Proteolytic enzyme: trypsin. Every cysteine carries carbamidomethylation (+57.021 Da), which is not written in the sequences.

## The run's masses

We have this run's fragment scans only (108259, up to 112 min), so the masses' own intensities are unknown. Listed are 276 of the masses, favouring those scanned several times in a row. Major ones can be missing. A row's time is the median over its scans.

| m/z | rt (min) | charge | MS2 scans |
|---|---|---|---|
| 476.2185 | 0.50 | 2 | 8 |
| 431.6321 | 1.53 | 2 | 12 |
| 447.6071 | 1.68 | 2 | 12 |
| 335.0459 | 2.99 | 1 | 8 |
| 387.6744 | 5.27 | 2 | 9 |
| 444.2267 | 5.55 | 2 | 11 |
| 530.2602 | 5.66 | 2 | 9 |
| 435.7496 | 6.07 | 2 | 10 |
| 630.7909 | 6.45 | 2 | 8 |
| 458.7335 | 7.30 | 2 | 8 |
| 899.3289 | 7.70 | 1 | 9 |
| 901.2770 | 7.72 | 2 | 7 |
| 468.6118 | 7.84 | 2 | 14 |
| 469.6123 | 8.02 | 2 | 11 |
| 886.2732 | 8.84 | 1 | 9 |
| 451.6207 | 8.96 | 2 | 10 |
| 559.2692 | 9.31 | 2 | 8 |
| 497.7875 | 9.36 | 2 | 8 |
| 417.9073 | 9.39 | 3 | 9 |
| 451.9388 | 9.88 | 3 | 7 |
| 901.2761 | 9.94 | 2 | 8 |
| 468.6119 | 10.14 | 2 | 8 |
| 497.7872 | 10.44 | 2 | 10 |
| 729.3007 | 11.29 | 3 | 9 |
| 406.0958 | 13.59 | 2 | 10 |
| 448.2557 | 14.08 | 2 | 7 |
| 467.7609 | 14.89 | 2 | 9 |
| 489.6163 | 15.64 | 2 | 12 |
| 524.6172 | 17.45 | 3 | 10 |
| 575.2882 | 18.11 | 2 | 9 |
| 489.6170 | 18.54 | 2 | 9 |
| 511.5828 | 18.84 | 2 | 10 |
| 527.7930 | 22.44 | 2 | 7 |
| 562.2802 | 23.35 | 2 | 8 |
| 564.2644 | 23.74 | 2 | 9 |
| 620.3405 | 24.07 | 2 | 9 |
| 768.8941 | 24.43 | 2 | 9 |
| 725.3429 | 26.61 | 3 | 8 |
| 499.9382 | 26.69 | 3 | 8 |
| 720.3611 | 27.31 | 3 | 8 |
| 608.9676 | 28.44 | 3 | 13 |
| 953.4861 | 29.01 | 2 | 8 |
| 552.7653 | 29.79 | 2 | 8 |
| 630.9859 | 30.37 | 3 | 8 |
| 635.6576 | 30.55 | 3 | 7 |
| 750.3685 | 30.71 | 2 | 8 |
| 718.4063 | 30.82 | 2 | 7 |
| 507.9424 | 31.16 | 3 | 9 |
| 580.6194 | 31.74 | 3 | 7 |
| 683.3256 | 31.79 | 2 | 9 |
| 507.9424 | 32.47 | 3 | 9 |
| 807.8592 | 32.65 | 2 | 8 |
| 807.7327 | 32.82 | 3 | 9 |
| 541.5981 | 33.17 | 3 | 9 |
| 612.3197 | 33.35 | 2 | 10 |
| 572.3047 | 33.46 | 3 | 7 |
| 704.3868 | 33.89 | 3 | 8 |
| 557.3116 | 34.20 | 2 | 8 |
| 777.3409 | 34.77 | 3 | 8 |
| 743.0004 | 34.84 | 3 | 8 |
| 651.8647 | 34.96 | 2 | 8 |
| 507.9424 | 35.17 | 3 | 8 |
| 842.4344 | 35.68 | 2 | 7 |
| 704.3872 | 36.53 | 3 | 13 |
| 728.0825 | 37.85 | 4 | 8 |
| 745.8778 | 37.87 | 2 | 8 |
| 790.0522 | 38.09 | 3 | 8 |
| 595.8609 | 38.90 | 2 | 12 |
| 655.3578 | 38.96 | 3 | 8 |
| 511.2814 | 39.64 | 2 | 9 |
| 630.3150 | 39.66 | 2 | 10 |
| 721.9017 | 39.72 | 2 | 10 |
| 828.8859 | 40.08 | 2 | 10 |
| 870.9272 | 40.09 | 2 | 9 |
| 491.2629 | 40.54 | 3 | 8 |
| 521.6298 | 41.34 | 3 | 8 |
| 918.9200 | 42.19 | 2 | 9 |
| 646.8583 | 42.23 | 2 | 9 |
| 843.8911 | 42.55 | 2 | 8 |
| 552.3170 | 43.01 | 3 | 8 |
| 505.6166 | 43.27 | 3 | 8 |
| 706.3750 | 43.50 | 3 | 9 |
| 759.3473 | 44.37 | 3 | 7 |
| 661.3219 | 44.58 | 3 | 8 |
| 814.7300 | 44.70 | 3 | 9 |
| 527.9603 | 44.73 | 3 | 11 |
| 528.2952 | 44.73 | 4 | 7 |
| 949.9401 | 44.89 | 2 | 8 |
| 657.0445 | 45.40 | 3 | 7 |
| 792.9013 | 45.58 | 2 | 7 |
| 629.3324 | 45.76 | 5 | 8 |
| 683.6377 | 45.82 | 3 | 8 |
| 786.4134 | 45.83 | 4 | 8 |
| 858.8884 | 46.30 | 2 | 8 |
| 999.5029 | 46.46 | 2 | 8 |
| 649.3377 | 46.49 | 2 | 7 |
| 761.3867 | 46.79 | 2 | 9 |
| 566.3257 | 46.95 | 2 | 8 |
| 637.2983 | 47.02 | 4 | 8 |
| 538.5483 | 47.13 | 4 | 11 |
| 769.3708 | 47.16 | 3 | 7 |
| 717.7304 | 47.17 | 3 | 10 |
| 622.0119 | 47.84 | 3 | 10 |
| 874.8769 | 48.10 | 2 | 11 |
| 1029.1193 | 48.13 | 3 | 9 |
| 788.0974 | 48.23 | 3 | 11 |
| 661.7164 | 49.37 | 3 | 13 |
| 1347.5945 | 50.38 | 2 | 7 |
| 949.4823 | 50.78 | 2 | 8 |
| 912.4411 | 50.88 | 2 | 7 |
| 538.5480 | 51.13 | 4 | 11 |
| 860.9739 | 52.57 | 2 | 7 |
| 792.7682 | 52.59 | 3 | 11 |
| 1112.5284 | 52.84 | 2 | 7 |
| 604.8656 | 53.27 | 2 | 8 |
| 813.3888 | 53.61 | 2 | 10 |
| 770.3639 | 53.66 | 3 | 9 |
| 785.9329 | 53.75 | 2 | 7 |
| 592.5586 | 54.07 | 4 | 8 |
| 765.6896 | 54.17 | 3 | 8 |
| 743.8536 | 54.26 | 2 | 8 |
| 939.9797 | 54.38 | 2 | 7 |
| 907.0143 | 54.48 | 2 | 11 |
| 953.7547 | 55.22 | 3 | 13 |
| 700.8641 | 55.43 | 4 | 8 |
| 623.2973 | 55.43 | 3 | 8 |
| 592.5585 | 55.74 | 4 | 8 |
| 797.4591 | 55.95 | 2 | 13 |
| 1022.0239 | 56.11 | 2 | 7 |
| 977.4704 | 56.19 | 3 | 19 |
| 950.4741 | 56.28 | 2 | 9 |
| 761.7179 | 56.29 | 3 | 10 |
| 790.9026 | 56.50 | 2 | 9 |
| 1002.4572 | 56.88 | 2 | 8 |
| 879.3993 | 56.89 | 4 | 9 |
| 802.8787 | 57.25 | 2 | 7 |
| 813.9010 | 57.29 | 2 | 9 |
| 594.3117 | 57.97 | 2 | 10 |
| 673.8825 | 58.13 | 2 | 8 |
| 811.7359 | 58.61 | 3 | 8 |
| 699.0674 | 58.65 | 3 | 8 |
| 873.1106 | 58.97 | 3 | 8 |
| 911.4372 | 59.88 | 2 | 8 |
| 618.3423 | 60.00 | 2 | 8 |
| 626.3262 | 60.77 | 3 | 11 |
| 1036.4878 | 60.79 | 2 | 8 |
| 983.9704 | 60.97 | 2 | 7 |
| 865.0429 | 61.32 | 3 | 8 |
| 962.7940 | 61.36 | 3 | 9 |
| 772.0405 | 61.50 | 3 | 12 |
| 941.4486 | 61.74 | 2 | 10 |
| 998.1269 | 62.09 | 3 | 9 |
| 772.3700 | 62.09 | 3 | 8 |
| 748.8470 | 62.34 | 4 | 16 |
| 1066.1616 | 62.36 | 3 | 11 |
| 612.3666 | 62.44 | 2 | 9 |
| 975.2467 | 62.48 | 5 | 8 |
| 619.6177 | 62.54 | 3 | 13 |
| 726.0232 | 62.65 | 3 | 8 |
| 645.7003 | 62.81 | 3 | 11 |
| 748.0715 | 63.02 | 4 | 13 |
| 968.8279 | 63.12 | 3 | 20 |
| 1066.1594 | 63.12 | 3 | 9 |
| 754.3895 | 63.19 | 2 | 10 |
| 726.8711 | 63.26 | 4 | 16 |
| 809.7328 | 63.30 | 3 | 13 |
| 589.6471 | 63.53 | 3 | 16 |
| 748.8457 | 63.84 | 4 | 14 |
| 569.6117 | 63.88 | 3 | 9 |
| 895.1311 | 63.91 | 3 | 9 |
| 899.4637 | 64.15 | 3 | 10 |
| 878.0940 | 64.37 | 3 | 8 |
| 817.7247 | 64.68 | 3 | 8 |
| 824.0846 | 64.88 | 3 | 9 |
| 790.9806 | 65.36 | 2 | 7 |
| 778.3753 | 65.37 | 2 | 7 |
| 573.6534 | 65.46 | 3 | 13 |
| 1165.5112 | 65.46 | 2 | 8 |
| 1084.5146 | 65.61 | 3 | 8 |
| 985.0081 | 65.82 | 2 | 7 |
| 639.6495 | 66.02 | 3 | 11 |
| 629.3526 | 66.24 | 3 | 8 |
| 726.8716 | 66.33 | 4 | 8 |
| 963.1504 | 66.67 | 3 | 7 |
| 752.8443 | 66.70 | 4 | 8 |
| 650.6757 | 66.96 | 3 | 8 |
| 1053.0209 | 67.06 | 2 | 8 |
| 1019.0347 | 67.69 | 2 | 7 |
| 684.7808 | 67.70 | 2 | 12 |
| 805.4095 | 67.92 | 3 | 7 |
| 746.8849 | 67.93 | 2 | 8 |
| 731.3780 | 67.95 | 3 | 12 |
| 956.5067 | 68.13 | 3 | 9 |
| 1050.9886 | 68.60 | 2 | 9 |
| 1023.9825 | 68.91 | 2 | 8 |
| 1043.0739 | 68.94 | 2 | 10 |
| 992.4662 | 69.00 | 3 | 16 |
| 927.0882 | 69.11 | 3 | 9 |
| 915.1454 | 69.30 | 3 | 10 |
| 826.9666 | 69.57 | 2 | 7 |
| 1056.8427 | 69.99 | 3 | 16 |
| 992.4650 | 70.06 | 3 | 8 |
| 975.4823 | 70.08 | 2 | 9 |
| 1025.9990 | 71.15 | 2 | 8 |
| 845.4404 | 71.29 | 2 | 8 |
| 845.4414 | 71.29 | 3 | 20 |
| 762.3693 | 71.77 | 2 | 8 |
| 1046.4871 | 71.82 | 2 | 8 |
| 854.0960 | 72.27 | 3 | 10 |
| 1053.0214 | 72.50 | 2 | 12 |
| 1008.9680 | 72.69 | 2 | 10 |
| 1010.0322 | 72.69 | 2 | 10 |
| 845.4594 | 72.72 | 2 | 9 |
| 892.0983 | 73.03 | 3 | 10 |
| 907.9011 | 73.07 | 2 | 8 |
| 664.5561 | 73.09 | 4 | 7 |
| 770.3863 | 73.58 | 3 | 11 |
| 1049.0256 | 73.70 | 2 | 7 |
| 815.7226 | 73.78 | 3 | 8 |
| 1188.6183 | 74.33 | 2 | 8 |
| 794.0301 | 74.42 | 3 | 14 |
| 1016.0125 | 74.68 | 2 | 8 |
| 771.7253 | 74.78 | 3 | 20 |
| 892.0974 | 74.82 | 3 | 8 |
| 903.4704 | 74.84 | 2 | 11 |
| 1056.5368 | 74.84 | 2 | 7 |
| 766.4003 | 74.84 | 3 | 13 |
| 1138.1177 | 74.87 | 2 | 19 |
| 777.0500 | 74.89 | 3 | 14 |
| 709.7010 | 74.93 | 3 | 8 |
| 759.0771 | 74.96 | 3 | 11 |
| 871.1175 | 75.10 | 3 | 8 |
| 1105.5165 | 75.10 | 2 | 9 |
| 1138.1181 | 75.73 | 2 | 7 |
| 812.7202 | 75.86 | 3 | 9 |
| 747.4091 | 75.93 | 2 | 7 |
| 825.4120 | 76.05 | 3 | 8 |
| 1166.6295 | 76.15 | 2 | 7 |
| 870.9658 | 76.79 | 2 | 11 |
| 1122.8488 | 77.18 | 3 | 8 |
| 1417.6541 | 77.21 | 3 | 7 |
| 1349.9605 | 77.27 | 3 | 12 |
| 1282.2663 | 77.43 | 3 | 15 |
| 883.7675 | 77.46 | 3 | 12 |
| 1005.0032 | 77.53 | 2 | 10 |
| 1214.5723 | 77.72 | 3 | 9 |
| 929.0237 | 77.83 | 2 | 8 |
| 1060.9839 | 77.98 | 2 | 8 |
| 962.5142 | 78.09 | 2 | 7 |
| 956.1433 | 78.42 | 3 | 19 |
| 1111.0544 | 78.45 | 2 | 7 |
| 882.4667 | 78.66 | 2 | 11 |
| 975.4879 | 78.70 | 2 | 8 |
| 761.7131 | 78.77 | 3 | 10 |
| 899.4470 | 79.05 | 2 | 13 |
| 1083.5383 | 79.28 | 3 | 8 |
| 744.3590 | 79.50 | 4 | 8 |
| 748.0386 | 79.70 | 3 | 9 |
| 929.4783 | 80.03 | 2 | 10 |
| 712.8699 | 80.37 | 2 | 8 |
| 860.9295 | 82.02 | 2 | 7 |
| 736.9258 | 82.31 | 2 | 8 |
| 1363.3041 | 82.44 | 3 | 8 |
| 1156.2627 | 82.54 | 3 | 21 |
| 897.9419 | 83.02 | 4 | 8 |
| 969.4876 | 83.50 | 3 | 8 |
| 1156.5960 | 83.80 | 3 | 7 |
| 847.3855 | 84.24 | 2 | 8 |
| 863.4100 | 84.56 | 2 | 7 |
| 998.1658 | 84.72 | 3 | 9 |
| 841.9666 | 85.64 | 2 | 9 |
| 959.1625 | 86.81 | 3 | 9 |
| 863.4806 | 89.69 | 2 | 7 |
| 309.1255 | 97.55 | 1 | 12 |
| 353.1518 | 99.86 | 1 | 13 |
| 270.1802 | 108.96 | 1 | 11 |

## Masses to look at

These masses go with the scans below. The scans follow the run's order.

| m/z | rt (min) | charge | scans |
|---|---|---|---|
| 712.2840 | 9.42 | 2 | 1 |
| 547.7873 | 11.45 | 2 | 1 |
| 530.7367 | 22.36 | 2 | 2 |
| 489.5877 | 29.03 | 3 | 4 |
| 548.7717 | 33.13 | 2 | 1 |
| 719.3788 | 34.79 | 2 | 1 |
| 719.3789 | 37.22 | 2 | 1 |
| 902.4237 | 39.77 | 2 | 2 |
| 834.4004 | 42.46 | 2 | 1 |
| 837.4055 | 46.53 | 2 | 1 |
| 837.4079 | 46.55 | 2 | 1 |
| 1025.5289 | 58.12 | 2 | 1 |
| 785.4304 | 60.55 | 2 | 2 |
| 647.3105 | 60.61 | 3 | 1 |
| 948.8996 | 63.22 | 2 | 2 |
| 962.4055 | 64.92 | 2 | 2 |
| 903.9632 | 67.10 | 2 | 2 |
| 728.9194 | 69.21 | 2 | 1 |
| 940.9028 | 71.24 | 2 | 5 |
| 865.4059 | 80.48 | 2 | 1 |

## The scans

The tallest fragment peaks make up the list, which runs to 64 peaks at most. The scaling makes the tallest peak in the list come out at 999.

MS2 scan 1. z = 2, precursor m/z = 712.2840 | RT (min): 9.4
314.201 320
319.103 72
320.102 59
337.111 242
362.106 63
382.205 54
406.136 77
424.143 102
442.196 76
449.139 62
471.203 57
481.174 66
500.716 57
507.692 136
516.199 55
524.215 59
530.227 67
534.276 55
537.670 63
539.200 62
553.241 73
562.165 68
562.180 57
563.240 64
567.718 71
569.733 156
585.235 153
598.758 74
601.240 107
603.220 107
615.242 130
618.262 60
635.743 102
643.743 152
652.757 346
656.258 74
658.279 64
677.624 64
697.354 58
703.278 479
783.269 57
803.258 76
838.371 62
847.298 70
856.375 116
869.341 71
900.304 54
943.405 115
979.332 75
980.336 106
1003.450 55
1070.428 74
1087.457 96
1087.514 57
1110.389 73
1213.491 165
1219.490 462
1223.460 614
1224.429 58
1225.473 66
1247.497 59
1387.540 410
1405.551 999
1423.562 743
ID: TVLMNHCSGSCGT
ID confidence: near certain, 99%
Competing matches: none in contention
Labelled peaks: b3 at 314.201, y3-H2O at 319.103, y3 at 337.111, y4-H2O at 406.136, y4 at 424.143, y5 at 481.174, b9²⁺ at 500.716, y11-H2O²⁺ at 603.220, b11-H2O²⁺ at 615.242, b12-H2O²⁺ at 643.743, b12²⁺ at 652.757, precursor-H2O²⁺ at 703.278, b7-H2O at 838.371, y8-H2O at 847.298, b7 at 856.375, b8 at 943.405, y9 at 979.332, b10-NH3 at 1070.428, b10 at 1087.457, y10 at 1110.389, a11 at 1219.490, y11 at 1223.460, b11 at 1247.497, precursor at 1423.562

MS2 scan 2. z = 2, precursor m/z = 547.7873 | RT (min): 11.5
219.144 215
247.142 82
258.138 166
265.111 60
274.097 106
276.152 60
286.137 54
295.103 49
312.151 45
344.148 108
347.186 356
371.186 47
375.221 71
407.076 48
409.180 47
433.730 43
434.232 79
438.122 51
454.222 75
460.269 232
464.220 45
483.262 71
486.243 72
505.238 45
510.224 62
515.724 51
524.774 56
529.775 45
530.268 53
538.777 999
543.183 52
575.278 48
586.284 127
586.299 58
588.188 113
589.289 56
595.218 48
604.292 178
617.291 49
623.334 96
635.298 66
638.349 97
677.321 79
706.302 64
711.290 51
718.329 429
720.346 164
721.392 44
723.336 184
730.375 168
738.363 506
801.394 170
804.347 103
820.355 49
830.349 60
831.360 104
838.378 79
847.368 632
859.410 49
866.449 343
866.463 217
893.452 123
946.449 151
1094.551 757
ID: EVKDYLAEK
ID confidence: near certain, 99%
Competing matches: none in contention
Labelled peaks: y2-H2O at 258.138, y2 at 276.152, y3 at 347.186, y7²⁺ at 433.730, b4-H2O at 454.222, y4 at 460.269, y8²⁺ at 483.262, precursor-H2O²⁺ at 538.777, b5-H2O at 617.291, y5 at 623.334, b5 at 635.298, y6-H2O at 720.346, b6-H2O at 730.375, y6 at 738.363, b7-H2O at 801.394, y7 at 866.463

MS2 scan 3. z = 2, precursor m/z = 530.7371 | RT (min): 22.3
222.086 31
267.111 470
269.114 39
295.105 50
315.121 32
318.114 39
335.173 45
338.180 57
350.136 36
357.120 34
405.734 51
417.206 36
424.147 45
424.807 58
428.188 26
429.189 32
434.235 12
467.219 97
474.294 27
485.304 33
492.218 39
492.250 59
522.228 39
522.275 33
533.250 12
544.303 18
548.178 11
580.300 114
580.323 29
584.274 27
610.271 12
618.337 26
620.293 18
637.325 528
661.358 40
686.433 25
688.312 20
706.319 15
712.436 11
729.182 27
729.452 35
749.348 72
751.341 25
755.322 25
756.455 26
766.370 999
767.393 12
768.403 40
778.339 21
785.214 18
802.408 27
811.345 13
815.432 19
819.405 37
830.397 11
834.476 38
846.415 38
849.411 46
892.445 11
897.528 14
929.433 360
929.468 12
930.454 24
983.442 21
ID: MYEGIEYR
ID confidence: near certain, 99%
Competing matches: none in contention
Labelled peaks: a2 at 267.111, b2 at 295.105, y2 at 338.180, b3 at 424.147, y3 at 467.219, precursor-NH3²⁺ at 522.228, y4 at 580.300, y5-NH3 at 620.293, y5 at 637.325, y6-NH3 at 749.348, y6 at 766.370, y7 at 929.433

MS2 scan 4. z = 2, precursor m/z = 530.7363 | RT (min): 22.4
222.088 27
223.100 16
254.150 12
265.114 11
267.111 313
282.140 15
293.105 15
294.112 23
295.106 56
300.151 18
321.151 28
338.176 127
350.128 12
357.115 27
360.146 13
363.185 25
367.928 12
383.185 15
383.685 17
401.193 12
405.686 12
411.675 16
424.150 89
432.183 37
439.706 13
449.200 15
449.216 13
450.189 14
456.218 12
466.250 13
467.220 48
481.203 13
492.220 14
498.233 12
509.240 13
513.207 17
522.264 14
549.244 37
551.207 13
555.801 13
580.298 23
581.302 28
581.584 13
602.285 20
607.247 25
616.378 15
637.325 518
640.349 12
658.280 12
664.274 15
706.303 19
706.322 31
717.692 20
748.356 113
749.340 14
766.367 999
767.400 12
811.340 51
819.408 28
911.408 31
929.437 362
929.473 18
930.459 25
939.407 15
The same precursor as scan 3 and at about the same time. The peaks in common include that scan's b2, b3, y2, y3, y4, y5, y6 and y7.
ID: MYEGIEYR
ID confidence: near certain, 99%
Competing matches: none in contention
Labelled peaks: a2 at 267.111, y4-NH3²⁺ at 282.140, b2 at 295.106, internal-EGI at 300.151, y2-NH3 at 321.151, y2 at 338.176, y6²⁺ at 383.685, b3 at 424.150, y3-H2O at 449.216, y3-NH3 at 450.189, y7-H2O²⁺ at 456.218, y3 at 467.220, y4 at 580.298, y5 at 637.325, y6-H2O at 748.356, y6-NH3 at 749.340, y6 at 766.367, y7-H2O at 911.408, y7 at 929.437

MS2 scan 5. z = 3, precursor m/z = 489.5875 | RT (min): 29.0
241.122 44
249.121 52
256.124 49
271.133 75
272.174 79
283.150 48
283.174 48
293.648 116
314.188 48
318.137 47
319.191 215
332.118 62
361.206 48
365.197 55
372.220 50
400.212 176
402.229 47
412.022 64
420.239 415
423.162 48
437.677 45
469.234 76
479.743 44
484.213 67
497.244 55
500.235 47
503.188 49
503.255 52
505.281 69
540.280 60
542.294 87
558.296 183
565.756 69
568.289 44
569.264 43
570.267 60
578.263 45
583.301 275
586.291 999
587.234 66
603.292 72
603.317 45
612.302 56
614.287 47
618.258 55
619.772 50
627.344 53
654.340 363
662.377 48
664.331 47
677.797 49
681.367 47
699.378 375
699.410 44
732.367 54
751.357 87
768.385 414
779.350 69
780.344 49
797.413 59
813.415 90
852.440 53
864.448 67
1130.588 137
ID: KAAEWLNAYTTAK
ID confidence: near certain, 99%
Competing matches: none in contention
Labelled peaks: y5-H2O²⁺ at 283.150, b5²⁺ at 293.648, y3 at 319.191, a4 at 372.220, b4 at 400.212, y4-H2O at 402.229, y4 at 420.239, a5 at 558.296, b5-H2O at 568.289, b5-NH3 at 569.264, y5 at 583.301, b5 at 586.291, y6 at 654.340, b6-H2O at 681.367, b6 at 699.378, y7-NH3 at 751.357, y7 at 768.385, b7 at 813.415, y8-NH3 at 864.448

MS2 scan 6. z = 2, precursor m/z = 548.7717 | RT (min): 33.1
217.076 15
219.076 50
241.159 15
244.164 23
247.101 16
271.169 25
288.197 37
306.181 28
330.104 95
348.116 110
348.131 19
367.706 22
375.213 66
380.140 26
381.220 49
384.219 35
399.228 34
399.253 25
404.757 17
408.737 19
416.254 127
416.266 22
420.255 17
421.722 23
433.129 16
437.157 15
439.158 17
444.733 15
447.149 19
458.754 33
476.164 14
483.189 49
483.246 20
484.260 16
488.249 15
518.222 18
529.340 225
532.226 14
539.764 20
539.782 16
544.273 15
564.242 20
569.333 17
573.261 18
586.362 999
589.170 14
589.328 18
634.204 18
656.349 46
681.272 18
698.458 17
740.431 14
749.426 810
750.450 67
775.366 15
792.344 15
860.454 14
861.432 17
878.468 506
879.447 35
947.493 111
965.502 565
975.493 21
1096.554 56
ID: MSEYGLQLR
ID confidence: near certain, 99%
Competing matches: none in contention
Labelled peaks: b2 at 219.076, y2-NH3 at 271.169, y2 at 288.197, b3-H2O at 330.104, b3 at 348.116, y6²⁺ at 375.213, internal-SEY at 380.140, y3-NH3 at 399.228, y3 at 416.266, y8²⁺ at 483.246, y4 at 529.340, precursor-H2O²⁺ at 539.764, y5-NH3 at 569.333, y5 at 586.362, b6 at 681.272, y6 at 749.426, y7-H2O at 860.454, y7-NH3 at 861.432, y7 at 878.468, y8-H2O at 947.493, y8 at 965.502

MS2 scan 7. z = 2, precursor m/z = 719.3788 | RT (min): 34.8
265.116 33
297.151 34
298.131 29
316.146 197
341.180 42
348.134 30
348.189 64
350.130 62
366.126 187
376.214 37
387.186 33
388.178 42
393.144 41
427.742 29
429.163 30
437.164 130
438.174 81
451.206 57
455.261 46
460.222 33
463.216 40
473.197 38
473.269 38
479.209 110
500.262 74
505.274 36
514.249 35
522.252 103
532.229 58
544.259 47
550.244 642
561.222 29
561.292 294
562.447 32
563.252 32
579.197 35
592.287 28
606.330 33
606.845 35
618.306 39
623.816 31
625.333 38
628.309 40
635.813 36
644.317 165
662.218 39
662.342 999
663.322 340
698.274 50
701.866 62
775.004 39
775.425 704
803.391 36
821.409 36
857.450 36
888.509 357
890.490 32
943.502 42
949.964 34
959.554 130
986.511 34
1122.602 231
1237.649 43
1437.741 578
ID: LSDYAILTGQTQK
ID confidence: near certain, 99%
Competing matches: none in contention
Labelled peaks: b3-H2O at 298.131, b3 at 316.146, internal-YAI at 348.189, internal-DYA at 350.130, internal-SDY at 366.126, y3 at 376.214, internal-TGQT at 388.178, internal-SDYA at 437.164, internal-DYAI at 463.216, b4 at 479.209, a5 at 522.252, b5-H2O at 532.229, y5-NH3 at 544.259, b5 at 550.244, y5 at 561.292, y6-H2O at 644.317, y6 at 662.342, b6 at 663.322, y7 at 775.425, y8 at 888.509, y9 at 959.554, y10 at 1122.602, y11 at 1237.649, precursor at 1437.741

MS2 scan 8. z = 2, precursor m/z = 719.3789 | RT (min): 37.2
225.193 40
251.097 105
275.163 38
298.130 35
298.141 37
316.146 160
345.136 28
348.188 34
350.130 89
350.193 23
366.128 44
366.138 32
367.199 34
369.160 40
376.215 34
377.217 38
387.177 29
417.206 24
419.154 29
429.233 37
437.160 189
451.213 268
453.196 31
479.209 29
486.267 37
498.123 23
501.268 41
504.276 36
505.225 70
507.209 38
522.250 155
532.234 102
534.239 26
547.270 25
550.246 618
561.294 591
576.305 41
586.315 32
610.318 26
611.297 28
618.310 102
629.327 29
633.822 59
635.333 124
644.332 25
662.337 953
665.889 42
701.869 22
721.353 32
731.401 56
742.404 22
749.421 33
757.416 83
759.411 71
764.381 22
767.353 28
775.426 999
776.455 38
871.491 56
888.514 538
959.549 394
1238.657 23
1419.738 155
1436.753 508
The same precursor as scan 7, but 2 min later. The peaks in common include that scan's b4, b5, y3, y5, y6, y7, y8 and y9.
ID: LSDYAILTGQTQK
ID confidence: near certain, 99%
Competing matches: none in contention
Labelled peaks: b3-H2O at 298.141, b3 at 316.146, internal-YAI at 348.188, internal-DYA at 350.130, internal-SDY at 366.128, y3 at 376.215, internal-SDYA at 437.160, a4 at 451.213, b4 at 479.209, y4-H2O at 486.267, y4 at 504.276, a5 at 522.250, b5-H2O at 532.234, b5 at 550.246, y5 at 561.294, y11-H2O²⁺ at 610.318, y6-H2O at 644.332, y6 at 662.337, y7-H2O at 757.416, y7 at 775.426, y8-NH3 at 871.491, y8 at 888.514, y9 at 959.549

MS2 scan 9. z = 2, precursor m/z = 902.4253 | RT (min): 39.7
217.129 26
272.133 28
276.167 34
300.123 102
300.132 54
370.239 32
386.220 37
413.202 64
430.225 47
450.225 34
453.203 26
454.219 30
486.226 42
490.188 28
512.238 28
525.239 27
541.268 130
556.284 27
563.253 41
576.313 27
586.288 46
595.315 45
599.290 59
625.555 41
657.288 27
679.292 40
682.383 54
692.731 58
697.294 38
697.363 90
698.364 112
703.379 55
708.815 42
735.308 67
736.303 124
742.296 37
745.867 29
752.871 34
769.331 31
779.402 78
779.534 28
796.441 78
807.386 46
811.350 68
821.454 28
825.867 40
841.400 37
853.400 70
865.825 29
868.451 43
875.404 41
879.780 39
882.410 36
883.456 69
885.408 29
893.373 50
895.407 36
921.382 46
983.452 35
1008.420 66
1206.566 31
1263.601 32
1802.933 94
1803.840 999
ID: unassigned

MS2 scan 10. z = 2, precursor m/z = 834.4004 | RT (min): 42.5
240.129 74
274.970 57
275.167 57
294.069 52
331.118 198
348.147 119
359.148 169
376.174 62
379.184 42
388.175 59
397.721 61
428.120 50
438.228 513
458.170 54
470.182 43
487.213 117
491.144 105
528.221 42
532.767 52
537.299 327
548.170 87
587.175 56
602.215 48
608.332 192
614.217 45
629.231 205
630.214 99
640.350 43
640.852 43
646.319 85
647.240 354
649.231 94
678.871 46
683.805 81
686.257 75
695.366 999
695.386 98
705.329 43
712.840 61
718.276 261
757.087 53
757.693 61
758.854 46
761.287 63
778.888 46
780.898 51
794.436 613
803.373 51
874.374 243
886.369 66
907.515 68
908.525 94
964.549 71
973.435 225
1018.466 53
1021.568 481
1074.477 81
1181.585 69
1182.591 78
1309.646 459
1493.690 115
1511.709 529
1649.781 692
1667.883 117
ID: GVSDQCGGLVSAVYGAK
ID confidence: near certain, 99%
Competing matches: none in contention
Labelled peaks: y3 at 275.167, b4 at 359.148, y8²⁺ at 397.721, y4 at 438.228, b5-NH3 at 470.182, b5 at 487.213, y5 at 537.299, y6 at 608.332, b6-H2O at 629.231, b6-NH3 at 630.214, y13-H2O²⁺ at 646.319, b6 at 647.240, b7-H2O at 686.257, y7 at 695.366, y14²⁺ at 712.840, b8 at 761.287, y8 at 794.436, b9 at 874.374, y9 at 907.515, y10 at 964.549, b10 at 973.435, y11 at 1021.568, y12 at 1181.585, y12 13C at 1182.591, y13 at 1309.646, y15-H2O at 1493.690, y15 at 1511.709

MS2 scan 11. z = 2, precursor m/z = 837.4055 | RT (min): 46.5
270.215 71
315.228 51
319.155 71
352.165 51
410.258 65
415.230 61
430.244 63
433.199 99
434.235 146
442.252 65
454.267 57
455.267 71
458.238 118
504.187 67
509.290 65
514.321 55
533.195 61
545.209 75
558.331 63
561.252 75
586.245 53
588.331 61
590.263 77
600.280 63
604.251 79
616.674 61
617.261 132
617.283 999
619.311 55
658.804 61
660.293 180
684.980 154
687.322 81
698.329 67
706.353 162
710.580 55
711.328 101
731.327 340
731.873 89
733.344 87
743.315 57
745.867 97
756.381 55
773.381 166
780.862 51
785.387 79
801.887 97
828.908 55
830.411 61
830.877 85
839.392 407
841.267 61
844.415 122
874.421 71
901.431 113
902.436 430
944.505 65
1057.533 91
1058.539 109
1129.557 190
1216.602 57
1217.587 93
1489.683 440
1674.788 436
ID: AILCSDLGLNPSNDGK
ID confidence: near certain, 99%
Competing matches: none in contention
Labelled peaks: a3 at 270.215, y3 at 319.155, a4 at 430.244, y4 at 433.199, b4 at 458.238, y12-NH3²⁺ at 600.280, y6 at 617.283, b6 at 660.293, y7 at 731.327, b7 at 773.381, y15²⁺ at 801.887, precursor-NH3²⁺ at 828.908, b8 at 830.411, y8 at 844.415, y9 at 901.431, b10 at 1057.533, b10 13C at 1058.539, y11 at 1129.557, y12 at 1216.602, y14 at 1489.683

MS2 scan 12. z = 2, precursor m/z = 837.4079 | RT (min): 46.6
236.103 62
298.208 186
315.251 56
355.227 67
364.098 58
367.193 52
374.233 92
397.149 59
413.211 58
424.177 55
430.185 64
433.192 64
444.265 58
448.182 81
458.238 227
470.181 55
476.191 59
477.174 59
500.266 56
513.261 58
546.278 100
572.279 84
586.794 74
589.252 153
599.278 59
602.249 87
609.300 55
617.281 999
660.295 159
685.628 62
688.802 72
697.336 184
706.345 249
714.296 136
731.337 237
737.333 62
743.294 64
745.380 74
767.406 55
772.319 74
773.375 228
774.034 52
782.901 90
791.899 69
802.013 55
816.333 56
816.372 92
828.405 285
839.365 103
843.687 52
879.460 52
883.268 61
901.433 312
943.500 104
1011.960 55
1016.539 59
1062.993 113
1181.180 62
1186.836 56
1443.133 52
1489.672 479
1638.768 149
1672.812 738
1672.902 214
The same precursor as scan 11 and at about the same time. The peaks in common include that scan's b4, b6, b7, y4, y6, y7, y9 and y14.
ID: AILCSDLGLNPSNDGK
ID confidence: very likely, 90%
Competing matches: none in contention
Labelled peaks: b3 at 298.208, y4 at 433.192, b4 at 458.238, y6-H2O at 599.278, y6 at 617.281, b6 at 660.295, y13²⁺ at 688.802, y7-NH3 at 714.296, y7 at 731.337, a7 at 745.380, b7 at 773.375, precursor-H2O²⁺ at 828.405, y9 at 901.433, y14 at 1489.672

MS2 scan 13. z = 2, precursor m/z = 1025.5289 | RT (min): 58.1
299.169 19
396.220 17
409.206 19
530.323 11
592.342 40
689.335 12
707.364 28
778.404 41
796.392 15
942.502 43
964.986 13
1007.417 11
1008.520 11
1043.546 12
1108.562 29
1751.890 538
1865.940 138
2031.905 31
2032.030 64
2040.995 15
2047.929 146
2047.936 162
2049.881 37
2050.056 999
ID: AINPPVDATQTPEWAALQK
ID confidence: near certain, 99%
Competing matches: none in contention
Labelled peaks: b3 at 299.169, b4 at 396.220, internal-PPVD at 409.206, y5 at 530.323, b6 at 592.342, b7 at 707.364, b8 at 778.404, y8 at 942.502, y9 at 1043.546, b11 at 1108.562, y16 at 1751.890, y17 at 1865.940, precursor at 2050.056

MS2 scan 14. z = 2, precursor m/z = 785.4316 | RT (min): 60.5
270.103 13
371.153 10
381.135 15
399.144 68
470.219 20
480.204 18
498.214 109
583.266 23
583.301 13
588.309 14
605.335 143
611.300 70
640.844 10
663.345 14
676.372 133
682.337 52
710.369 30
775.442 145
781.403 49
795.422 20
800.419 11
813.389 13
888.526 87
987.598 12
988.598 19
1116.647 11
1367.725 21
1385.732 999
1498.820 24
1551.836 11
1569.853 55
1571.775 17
ID: ALPGDEVIVAPGLYR
ID confidence: near certain, 99%
Competing matches: none in contention
Labelled peaks: internal-PGDEV at 498.214, b6 at 583.266, y5-NH3 at 588.309, y5 at 605.335, internal-PGDEVI at 611.300, y6 at 676.372, b7 at 682.337, y7 at 775.442, b8 at 795.422, y8 at 888.526, y9 at 987.598, y10 at 1116.647, y13-H2O at 1367.725, y13 at 1385.732, y14 at 1498.820, precursor at 1569.853

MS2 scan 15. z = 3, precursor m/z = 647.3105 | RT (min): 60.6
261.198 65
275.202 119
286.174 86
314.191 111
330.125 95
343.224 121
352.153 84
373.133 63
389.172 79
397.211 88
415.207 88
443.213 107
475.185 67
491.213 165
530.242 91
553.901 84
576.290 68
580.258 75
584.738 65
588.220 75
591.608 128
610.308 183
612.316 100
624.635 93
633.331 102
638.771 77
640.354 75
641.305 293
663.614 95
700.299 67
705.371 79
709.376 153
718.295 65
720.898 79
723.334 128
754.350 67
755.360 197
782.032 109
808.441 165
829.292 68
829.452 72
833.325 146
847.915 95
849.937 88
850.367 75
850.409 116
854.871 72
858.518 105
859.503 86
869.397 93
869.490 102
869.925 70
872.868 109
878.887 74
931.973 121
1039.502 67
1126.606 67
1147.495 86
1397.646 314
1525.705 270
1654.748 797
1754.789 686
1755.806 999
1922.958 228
ID: AITEQDMIDDVVFCKR
ID confidence: near certain, 99%
Competing matches: none in contention
Labelled peaks: b3 at 286.174, internal-DDV at 330.125, internal-EQD at 373.133, internal-IDDV at 443.213, internal-DMID at 475.185, y9²⁺ at 576.290, y4 at 610.308, precursor-H2O³⁺ at 641.305, y5 at 709.376, y12-H2O²⁺ at 754.350, y6 at 808.441, y14-H2O²⁺ at 869.397, y11 at 1397.646, y12 at 1525.705, y13 at 1654.748, y14 at 1755.806

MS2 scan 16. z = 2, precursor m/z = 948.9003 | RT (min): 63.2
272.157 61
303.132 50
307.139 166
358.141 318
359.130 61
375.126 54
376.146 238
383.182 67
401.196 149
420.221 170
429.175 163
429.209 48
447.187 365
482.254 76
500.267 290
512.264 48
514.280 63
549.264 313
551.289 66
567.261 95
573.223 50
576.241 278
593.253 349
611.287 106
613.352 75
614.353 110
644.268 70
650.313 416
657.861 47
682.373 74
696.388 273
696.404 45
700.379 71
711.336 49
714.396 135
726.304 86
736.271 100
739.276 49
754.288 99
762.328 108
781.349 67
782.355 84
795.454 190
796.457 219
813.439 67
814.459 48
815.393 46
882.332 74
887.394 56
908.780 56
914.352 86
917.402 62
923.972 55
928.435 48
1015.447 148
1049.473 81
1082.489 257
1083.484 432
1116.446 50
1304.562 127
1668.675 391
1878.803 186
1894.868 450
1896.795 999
ID: EVM[Oxidation]AFCQSFMTELCK
ID confidence: near certain, 99%
Competing matches: none in contention
Labelled peaks: y2 at 307.139, b3-H2O at 358.141, b3 at 376.146, y3 at 420.221, b4-H2O at 429.175, b4 at 447.187, y4 at 549.264, b5-H2O at 576.241, y5 at 650.313, b6-H2O at 736.271, b6 at 754.288, y6 at 781.349, b7 at 882.332, y7 at 928.435, y8 at 1015.447, b9 at 1116.446, y13 at 1668.675

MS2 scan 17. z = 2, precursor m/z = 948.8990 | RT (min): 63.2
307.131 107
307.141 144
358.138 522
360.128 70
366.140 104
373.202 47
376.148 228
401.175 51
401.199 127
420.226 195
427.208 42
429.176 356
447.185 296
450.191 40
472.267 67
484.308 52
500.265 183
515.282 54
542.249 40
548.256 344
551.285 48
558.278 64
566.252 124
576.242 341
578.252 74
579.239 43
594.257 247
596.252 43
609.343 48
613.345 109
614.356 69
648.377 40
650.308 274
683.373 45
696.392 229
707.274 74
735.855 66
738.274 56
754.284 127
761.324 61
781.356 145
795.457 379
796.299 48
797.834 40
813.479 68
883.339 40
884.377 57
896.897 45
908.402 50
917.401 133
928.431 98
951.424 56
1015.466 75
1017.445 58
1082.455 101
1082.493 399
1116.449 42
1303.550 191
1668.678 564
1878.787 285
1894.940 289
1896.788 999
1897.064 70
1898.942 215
Same precursor as scan 16 and at about the same time. Recurring here: scan 16's b9, y2, y3, y5, y6, y7, y8 and y13.
ID: EVM[Oxidation]AFCQSFMTELCK
ID confidence: near certain, 99%
Competing matches: none in contention
Labelled peaks: y2 at 307.141, b3-H2O at 358.138, b3 at 376.148, y3 at 420.226, b4-H2O at 429.176, b4 at 447.185, b5-H2O at 576.242, b5 at 594.257, y5 at 650.308, b6 at 754.284, y12²⁺ at 761.324, y6 at 781.356, y14²⁺ at 884.377, y7 at 928.431, y8 at 1015.466, b9 at 1116.449, y10 at 1303.550, y13 at 1668.678, precursor at 1896.788

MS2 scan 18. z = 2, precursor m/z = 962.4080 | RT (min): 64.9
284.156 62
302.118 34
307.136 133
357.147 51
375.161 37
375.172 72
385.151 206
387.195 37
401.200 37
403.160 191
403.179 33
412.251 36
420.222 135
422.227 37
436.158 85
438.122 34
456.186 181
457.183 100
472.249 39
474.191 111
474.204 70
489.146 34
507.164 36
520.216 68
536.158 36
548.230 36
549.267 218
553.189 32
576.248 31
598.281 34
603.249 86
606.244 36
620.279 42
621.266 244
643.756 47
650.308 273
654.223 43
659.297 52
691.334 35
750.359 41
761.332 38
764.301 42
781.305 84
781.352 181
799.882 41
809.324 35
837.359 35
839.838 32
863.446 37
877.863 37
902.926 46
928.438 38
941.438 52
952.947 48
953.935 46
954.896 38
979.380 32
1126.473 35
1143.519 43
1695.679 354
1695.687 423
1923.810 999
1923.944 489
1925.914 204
Relative to scan 16, the neutral mass is about 27.02 Da heavier. Recurring here: scan 16's y2, y3, y4, y5, y6 and y7. Shifted by that mass: that scan's b3 to 403.160, b4 to 474.204, b6 to 781.305.
ID: [Carbamyl]-EVMAFCQSFMTELCK
ID confidence: toss-up, 60%
Competing matches: none in contention
Labelled peaks: y2 at 307.136, a3 at 375.172, b3-H2O at 385.151, b3 at 403.160, y3 at 420.222, b4-H2O at 456.186, b4 at 474.204, y4 at 549.267, b5-H2O at 603.249, b5 at 621.266, y10-NH3²⁺ at 643.756, y5 at 650.308, y12²⁺ at 761.332, b6 at 781.305, y6 at 781.352, y7 at 928.438, b8-NH3 at 979.380, y9-NH3 at 1126.473, y9 at 1143.519, precursor at 1923.810

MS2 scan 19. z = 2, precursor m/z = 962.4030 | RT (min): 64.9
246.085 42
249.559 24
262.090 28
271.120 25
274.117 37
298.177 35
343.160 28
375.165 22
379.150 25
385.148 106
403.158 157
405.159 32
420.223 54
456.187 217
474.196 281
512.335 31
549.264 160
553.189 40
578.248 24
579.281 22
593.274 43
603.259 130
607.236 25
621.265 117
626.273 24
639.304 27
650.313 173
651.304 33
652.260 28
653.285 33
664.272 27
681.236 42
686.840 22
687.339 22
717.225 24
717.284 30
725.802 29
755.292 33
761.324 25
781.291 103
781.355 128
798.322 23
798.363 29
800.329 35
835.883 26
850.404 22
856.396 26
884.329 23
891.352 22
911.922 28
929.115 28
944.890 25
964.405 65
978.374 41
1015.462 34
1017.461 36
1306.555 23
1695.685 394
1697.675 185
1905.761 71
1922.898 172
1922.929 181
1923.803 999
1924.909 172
Compared with scan 16, this peptide measures about 27.01 Da heavier. The peaks in common include that scan's y3, y4, y5, y6 and y8. Shifted by that mass: that scan's b3 to 403.158, b4 to 474.196, b6 to 781.291.
ID: [Carbamyl]-EVMAFCQSFMTELCK
ID confidence: likely, 80%
Competing matches: none in contention
Labelled peaks: a3 at 375.165, b3-H2O at 385.148, b3 at 403.158, y3 at 420.223, b4-H2O at 456.187, b4 at 474.196, y4 at 549.264, b5-H2O at 603.259, b5 at 621.265, y5 at 650.313, y10²⁺ at 652.260, y11-NH3²⁺ at 717.284, y11²⁺ at 725.802, y12²⁺ at 761.324, b6 at 781.291, y6 at 781.355, b7-H2O at 891.352, b8-H2O at 978.374, y8 at 1015.462

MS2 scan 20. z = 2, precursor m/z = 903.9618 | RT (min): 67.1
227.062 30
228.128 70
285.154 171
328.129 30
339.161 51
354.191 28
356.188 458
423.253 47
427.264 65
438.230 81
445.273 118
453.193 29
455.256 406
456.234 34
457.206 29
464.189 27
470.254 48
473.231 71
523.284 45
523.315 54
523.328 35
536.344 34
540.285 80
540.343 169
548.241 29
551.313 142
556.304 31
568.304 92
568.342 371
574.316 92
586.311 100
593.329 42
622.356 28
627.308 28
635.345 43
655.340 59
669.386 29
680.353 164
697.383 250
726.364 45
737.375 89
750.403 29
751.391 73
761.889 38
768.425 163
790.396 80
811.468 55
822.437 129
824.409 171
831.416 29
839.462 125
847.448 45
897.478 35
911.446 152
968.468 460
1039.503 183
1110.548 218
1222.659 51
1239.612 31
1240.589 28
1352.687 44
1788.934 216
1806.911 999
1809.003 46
ID: NLGAVLEAAGSSYENAIK
ID confidence: near certain, 99%
Competing matches: none in contention
Labelled peaks: b3 at 285.154, b4-NH3 at 339.161, b4 at 356.188, y4-H2O at 427.264, b5-NH3 at 438.230, y4 at 445.273, b5 at 455.256, a6 at 540.343, b6-NH3 at 551.313, y5-H2O at 556.304, b6 at 568.342, y5 at 574.316, a7 at 669.386, b7-NH3 at 680.353, b7 at 697.383, y14²⁺ at 726.364, y6 at 737.375, b8-H2O at 750.403, b8-NH3 at 751.391, y15²⁺ at 761.889, b8 at 768.425, y16²⁺ at 790.396, a9 at 811.468, b9-NH3 at 822.437, y7 at 824.409, b9 at 839.462, y8 at 911.446, y9 at 968.468, y10 at 1039.503, y11 at 1110.548, y13 at 1352.687, precursor at 1806.911

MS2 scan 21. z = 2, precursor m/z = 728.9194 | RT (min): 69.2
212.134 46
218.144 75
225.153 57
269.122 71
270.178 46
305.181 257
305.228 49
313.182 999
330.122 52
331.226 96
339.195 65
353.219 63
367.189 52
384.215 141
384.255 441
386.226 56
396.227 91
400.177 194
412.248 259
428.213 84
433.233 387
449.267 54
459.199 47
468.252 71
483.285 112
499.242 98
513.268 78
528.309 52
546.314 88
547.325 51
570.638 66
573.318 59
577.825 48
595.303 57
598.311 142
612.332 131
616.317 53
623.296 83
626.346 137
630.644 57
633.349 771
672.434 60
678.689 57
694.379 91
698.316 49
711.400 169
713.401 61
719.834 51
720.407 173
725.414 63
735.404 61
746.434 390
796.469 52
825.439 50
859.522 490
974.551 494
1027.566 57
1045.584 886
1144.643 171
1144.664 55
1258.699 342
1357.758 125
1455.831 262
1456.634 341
ID: VVNVADLLSLQSAK
ID confidence: near certain, 99%
Competing matches: none in contention
Labelled peaks: y2 at 218.144, y3 at 305.181, b3 at 313.182, a4 at 384.255, internal-NVAD at 400.177, b4 at 412.248, y4 at 433.233, b5 at 483.285, y5-H2O at 528.309, y5 at 546.314, b6 at 598.311, y6-NH3 at 616.317, y6 at 633.349, b7-NH3 at 694.379, b7 at 711.400, precursor-NH3²⁺ at 720.407, y7 at 746.434, y8 at 859.522, y9 at 974.551, y10-H2O at 1027.566, y10 at 1045.584, y11 at 1144.664, y12 at 1258.699, y13 at 1357.758

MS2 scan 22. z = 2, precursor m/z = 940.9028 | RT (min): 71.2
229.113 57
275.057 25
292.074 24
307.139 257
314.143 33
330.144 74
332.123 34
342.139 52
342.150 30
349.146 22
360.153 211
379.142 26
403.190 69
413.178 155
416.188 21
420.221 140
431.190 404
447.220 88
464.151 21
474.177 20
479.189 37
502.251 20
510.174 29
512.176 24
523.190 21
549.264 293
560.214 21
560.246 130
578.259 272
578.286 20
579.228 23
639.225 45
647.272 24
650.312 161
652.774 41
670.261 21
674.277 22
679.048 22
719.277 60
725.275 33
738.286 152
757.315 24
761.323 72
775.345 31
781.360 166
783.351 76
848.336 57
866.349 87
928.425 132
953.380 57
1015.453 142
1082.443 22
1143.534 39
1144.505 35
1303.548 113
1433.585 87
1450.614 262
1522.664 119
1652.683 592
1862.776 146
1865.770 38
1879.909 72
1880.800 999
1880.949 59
Relative to scan 17, the neutral mass is about 15.99 Da lighter. Recurring here: that scan's y2, y3, y5, y6, y7, y8, y10 and y12²⁺. Shifted by that mass: scan 17's b3 to 360.153, b4 to 431.190, b5 to 578.259, b6 to 738.286, y13 to 1652.683.
ID: EVMAFCQSFMTELCK
ID confidence: near certain, 99%
Competing matches: none in contention
Labelled peaks: b2 at 229.113, y2 at 307.139, b3-H2O at 342.150, b3 at 360.153, internal-AFC at 379.142, y3-NH3 at 403.190, b4-H2O at 413.178, y3 at 420.221, b4 at 431.190, internal-FCQS at 523.190, y4 at 549.264, b5-H2O at 560.246, b5 at 578.259, y5 at 650.312, b6 at 738.286, y12²⁺ at 761.323, y6 at 781.360, b7-H2O at 848.336, b7 at 866.349, y7 at 928.425, b8 at 953.380, y8 at 1015.453, b9-H2O at 1082.443, y9 at 1143.534, y10 at 1303.548, y11-NH3 at 1433.585, y11 at 1450.614, y13 at 1652.683, precursor at 1880.800

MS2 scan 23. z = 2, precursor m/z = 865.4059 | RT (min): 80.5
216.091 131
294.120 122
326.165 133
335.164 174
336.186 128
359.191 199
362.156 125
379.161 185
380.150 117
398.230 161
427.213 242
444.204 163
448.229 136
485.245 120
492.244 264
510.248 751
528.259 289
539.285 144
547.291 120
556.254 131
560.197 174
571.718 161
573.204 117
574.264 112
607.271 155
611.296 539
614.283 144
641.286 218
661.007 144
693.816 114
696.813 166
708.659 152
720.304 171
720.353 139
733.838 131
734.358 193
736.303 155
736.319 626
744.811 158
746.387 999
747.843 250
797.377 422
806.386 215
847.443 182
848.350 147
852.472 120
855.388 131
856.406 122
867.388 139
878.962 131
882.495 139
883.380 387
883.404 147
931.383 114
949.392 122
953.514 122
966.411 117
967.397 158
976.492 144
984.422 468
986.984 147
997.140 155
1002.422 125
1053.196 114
ID: TNYLDEFTPSLETVT
ID confidence: very likely, 85%
Competing matches: none in contention
Labelled peaks: b3 at 379.161, b4 at 492.244, b5 at 607.271, b6 at 736.319, y7 at 746.387, y8 at 847.443, a7 at 855.388, precursor-H2O²⁺ at 856.406, b7 at 883.380, b8-H2O at 966.411, b8-NH3 at 967.397, y9-H2O at 976.492, b8 at 984.422

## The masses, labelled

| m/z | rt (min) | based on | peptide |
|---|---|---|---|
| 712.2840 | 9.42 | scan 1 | TVLMNHCSGSCGT |
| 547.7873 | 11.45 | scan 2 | EVKDYLAEK |
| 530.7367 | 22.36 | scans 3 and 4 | MYEGIEYR |
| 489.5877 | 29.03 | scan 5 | KAAEWLNAYTTAK |
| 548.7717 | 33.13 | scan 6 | MSEYGLQLR |
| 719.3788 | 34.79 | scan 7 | LSDYAILTGQTQK |
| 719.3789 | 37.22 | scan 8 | LSDYAILTGQTQK |
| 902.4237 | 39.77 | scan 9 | no label |
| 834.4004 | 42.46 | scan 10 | GVSDQCGGLVSAVYGAK |
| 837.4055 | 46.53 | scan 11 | AILCSDLGLNPSNDGK |
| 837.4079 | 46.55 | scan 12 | AILCSDLGLNPSNDGK |
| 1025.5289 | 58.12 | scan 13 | AINPPVDATQTPEWAALQK |
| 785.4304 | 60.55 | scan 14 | ALPGDEVIVAPGLYR |
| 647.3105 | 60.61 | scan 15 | AITEQDMIDDVVFCKR |
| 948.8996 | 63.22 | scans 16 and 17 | EVM[Oxidation]AFCQSFMTELCK |
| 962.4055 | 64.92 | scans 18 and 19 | [Carbamyl]-EVMAFCQSFMTELCK (uncertain) |
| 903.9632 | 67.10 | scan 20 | NLGAVLEAAGSSYENAIK |
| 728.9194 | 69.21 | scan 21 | VVNVADLLSLQSAK |
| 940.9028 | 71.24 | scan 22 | EVMAFCQSFMTELCK |
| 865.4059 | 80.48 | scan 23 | TNYLDEFTPSLETVT |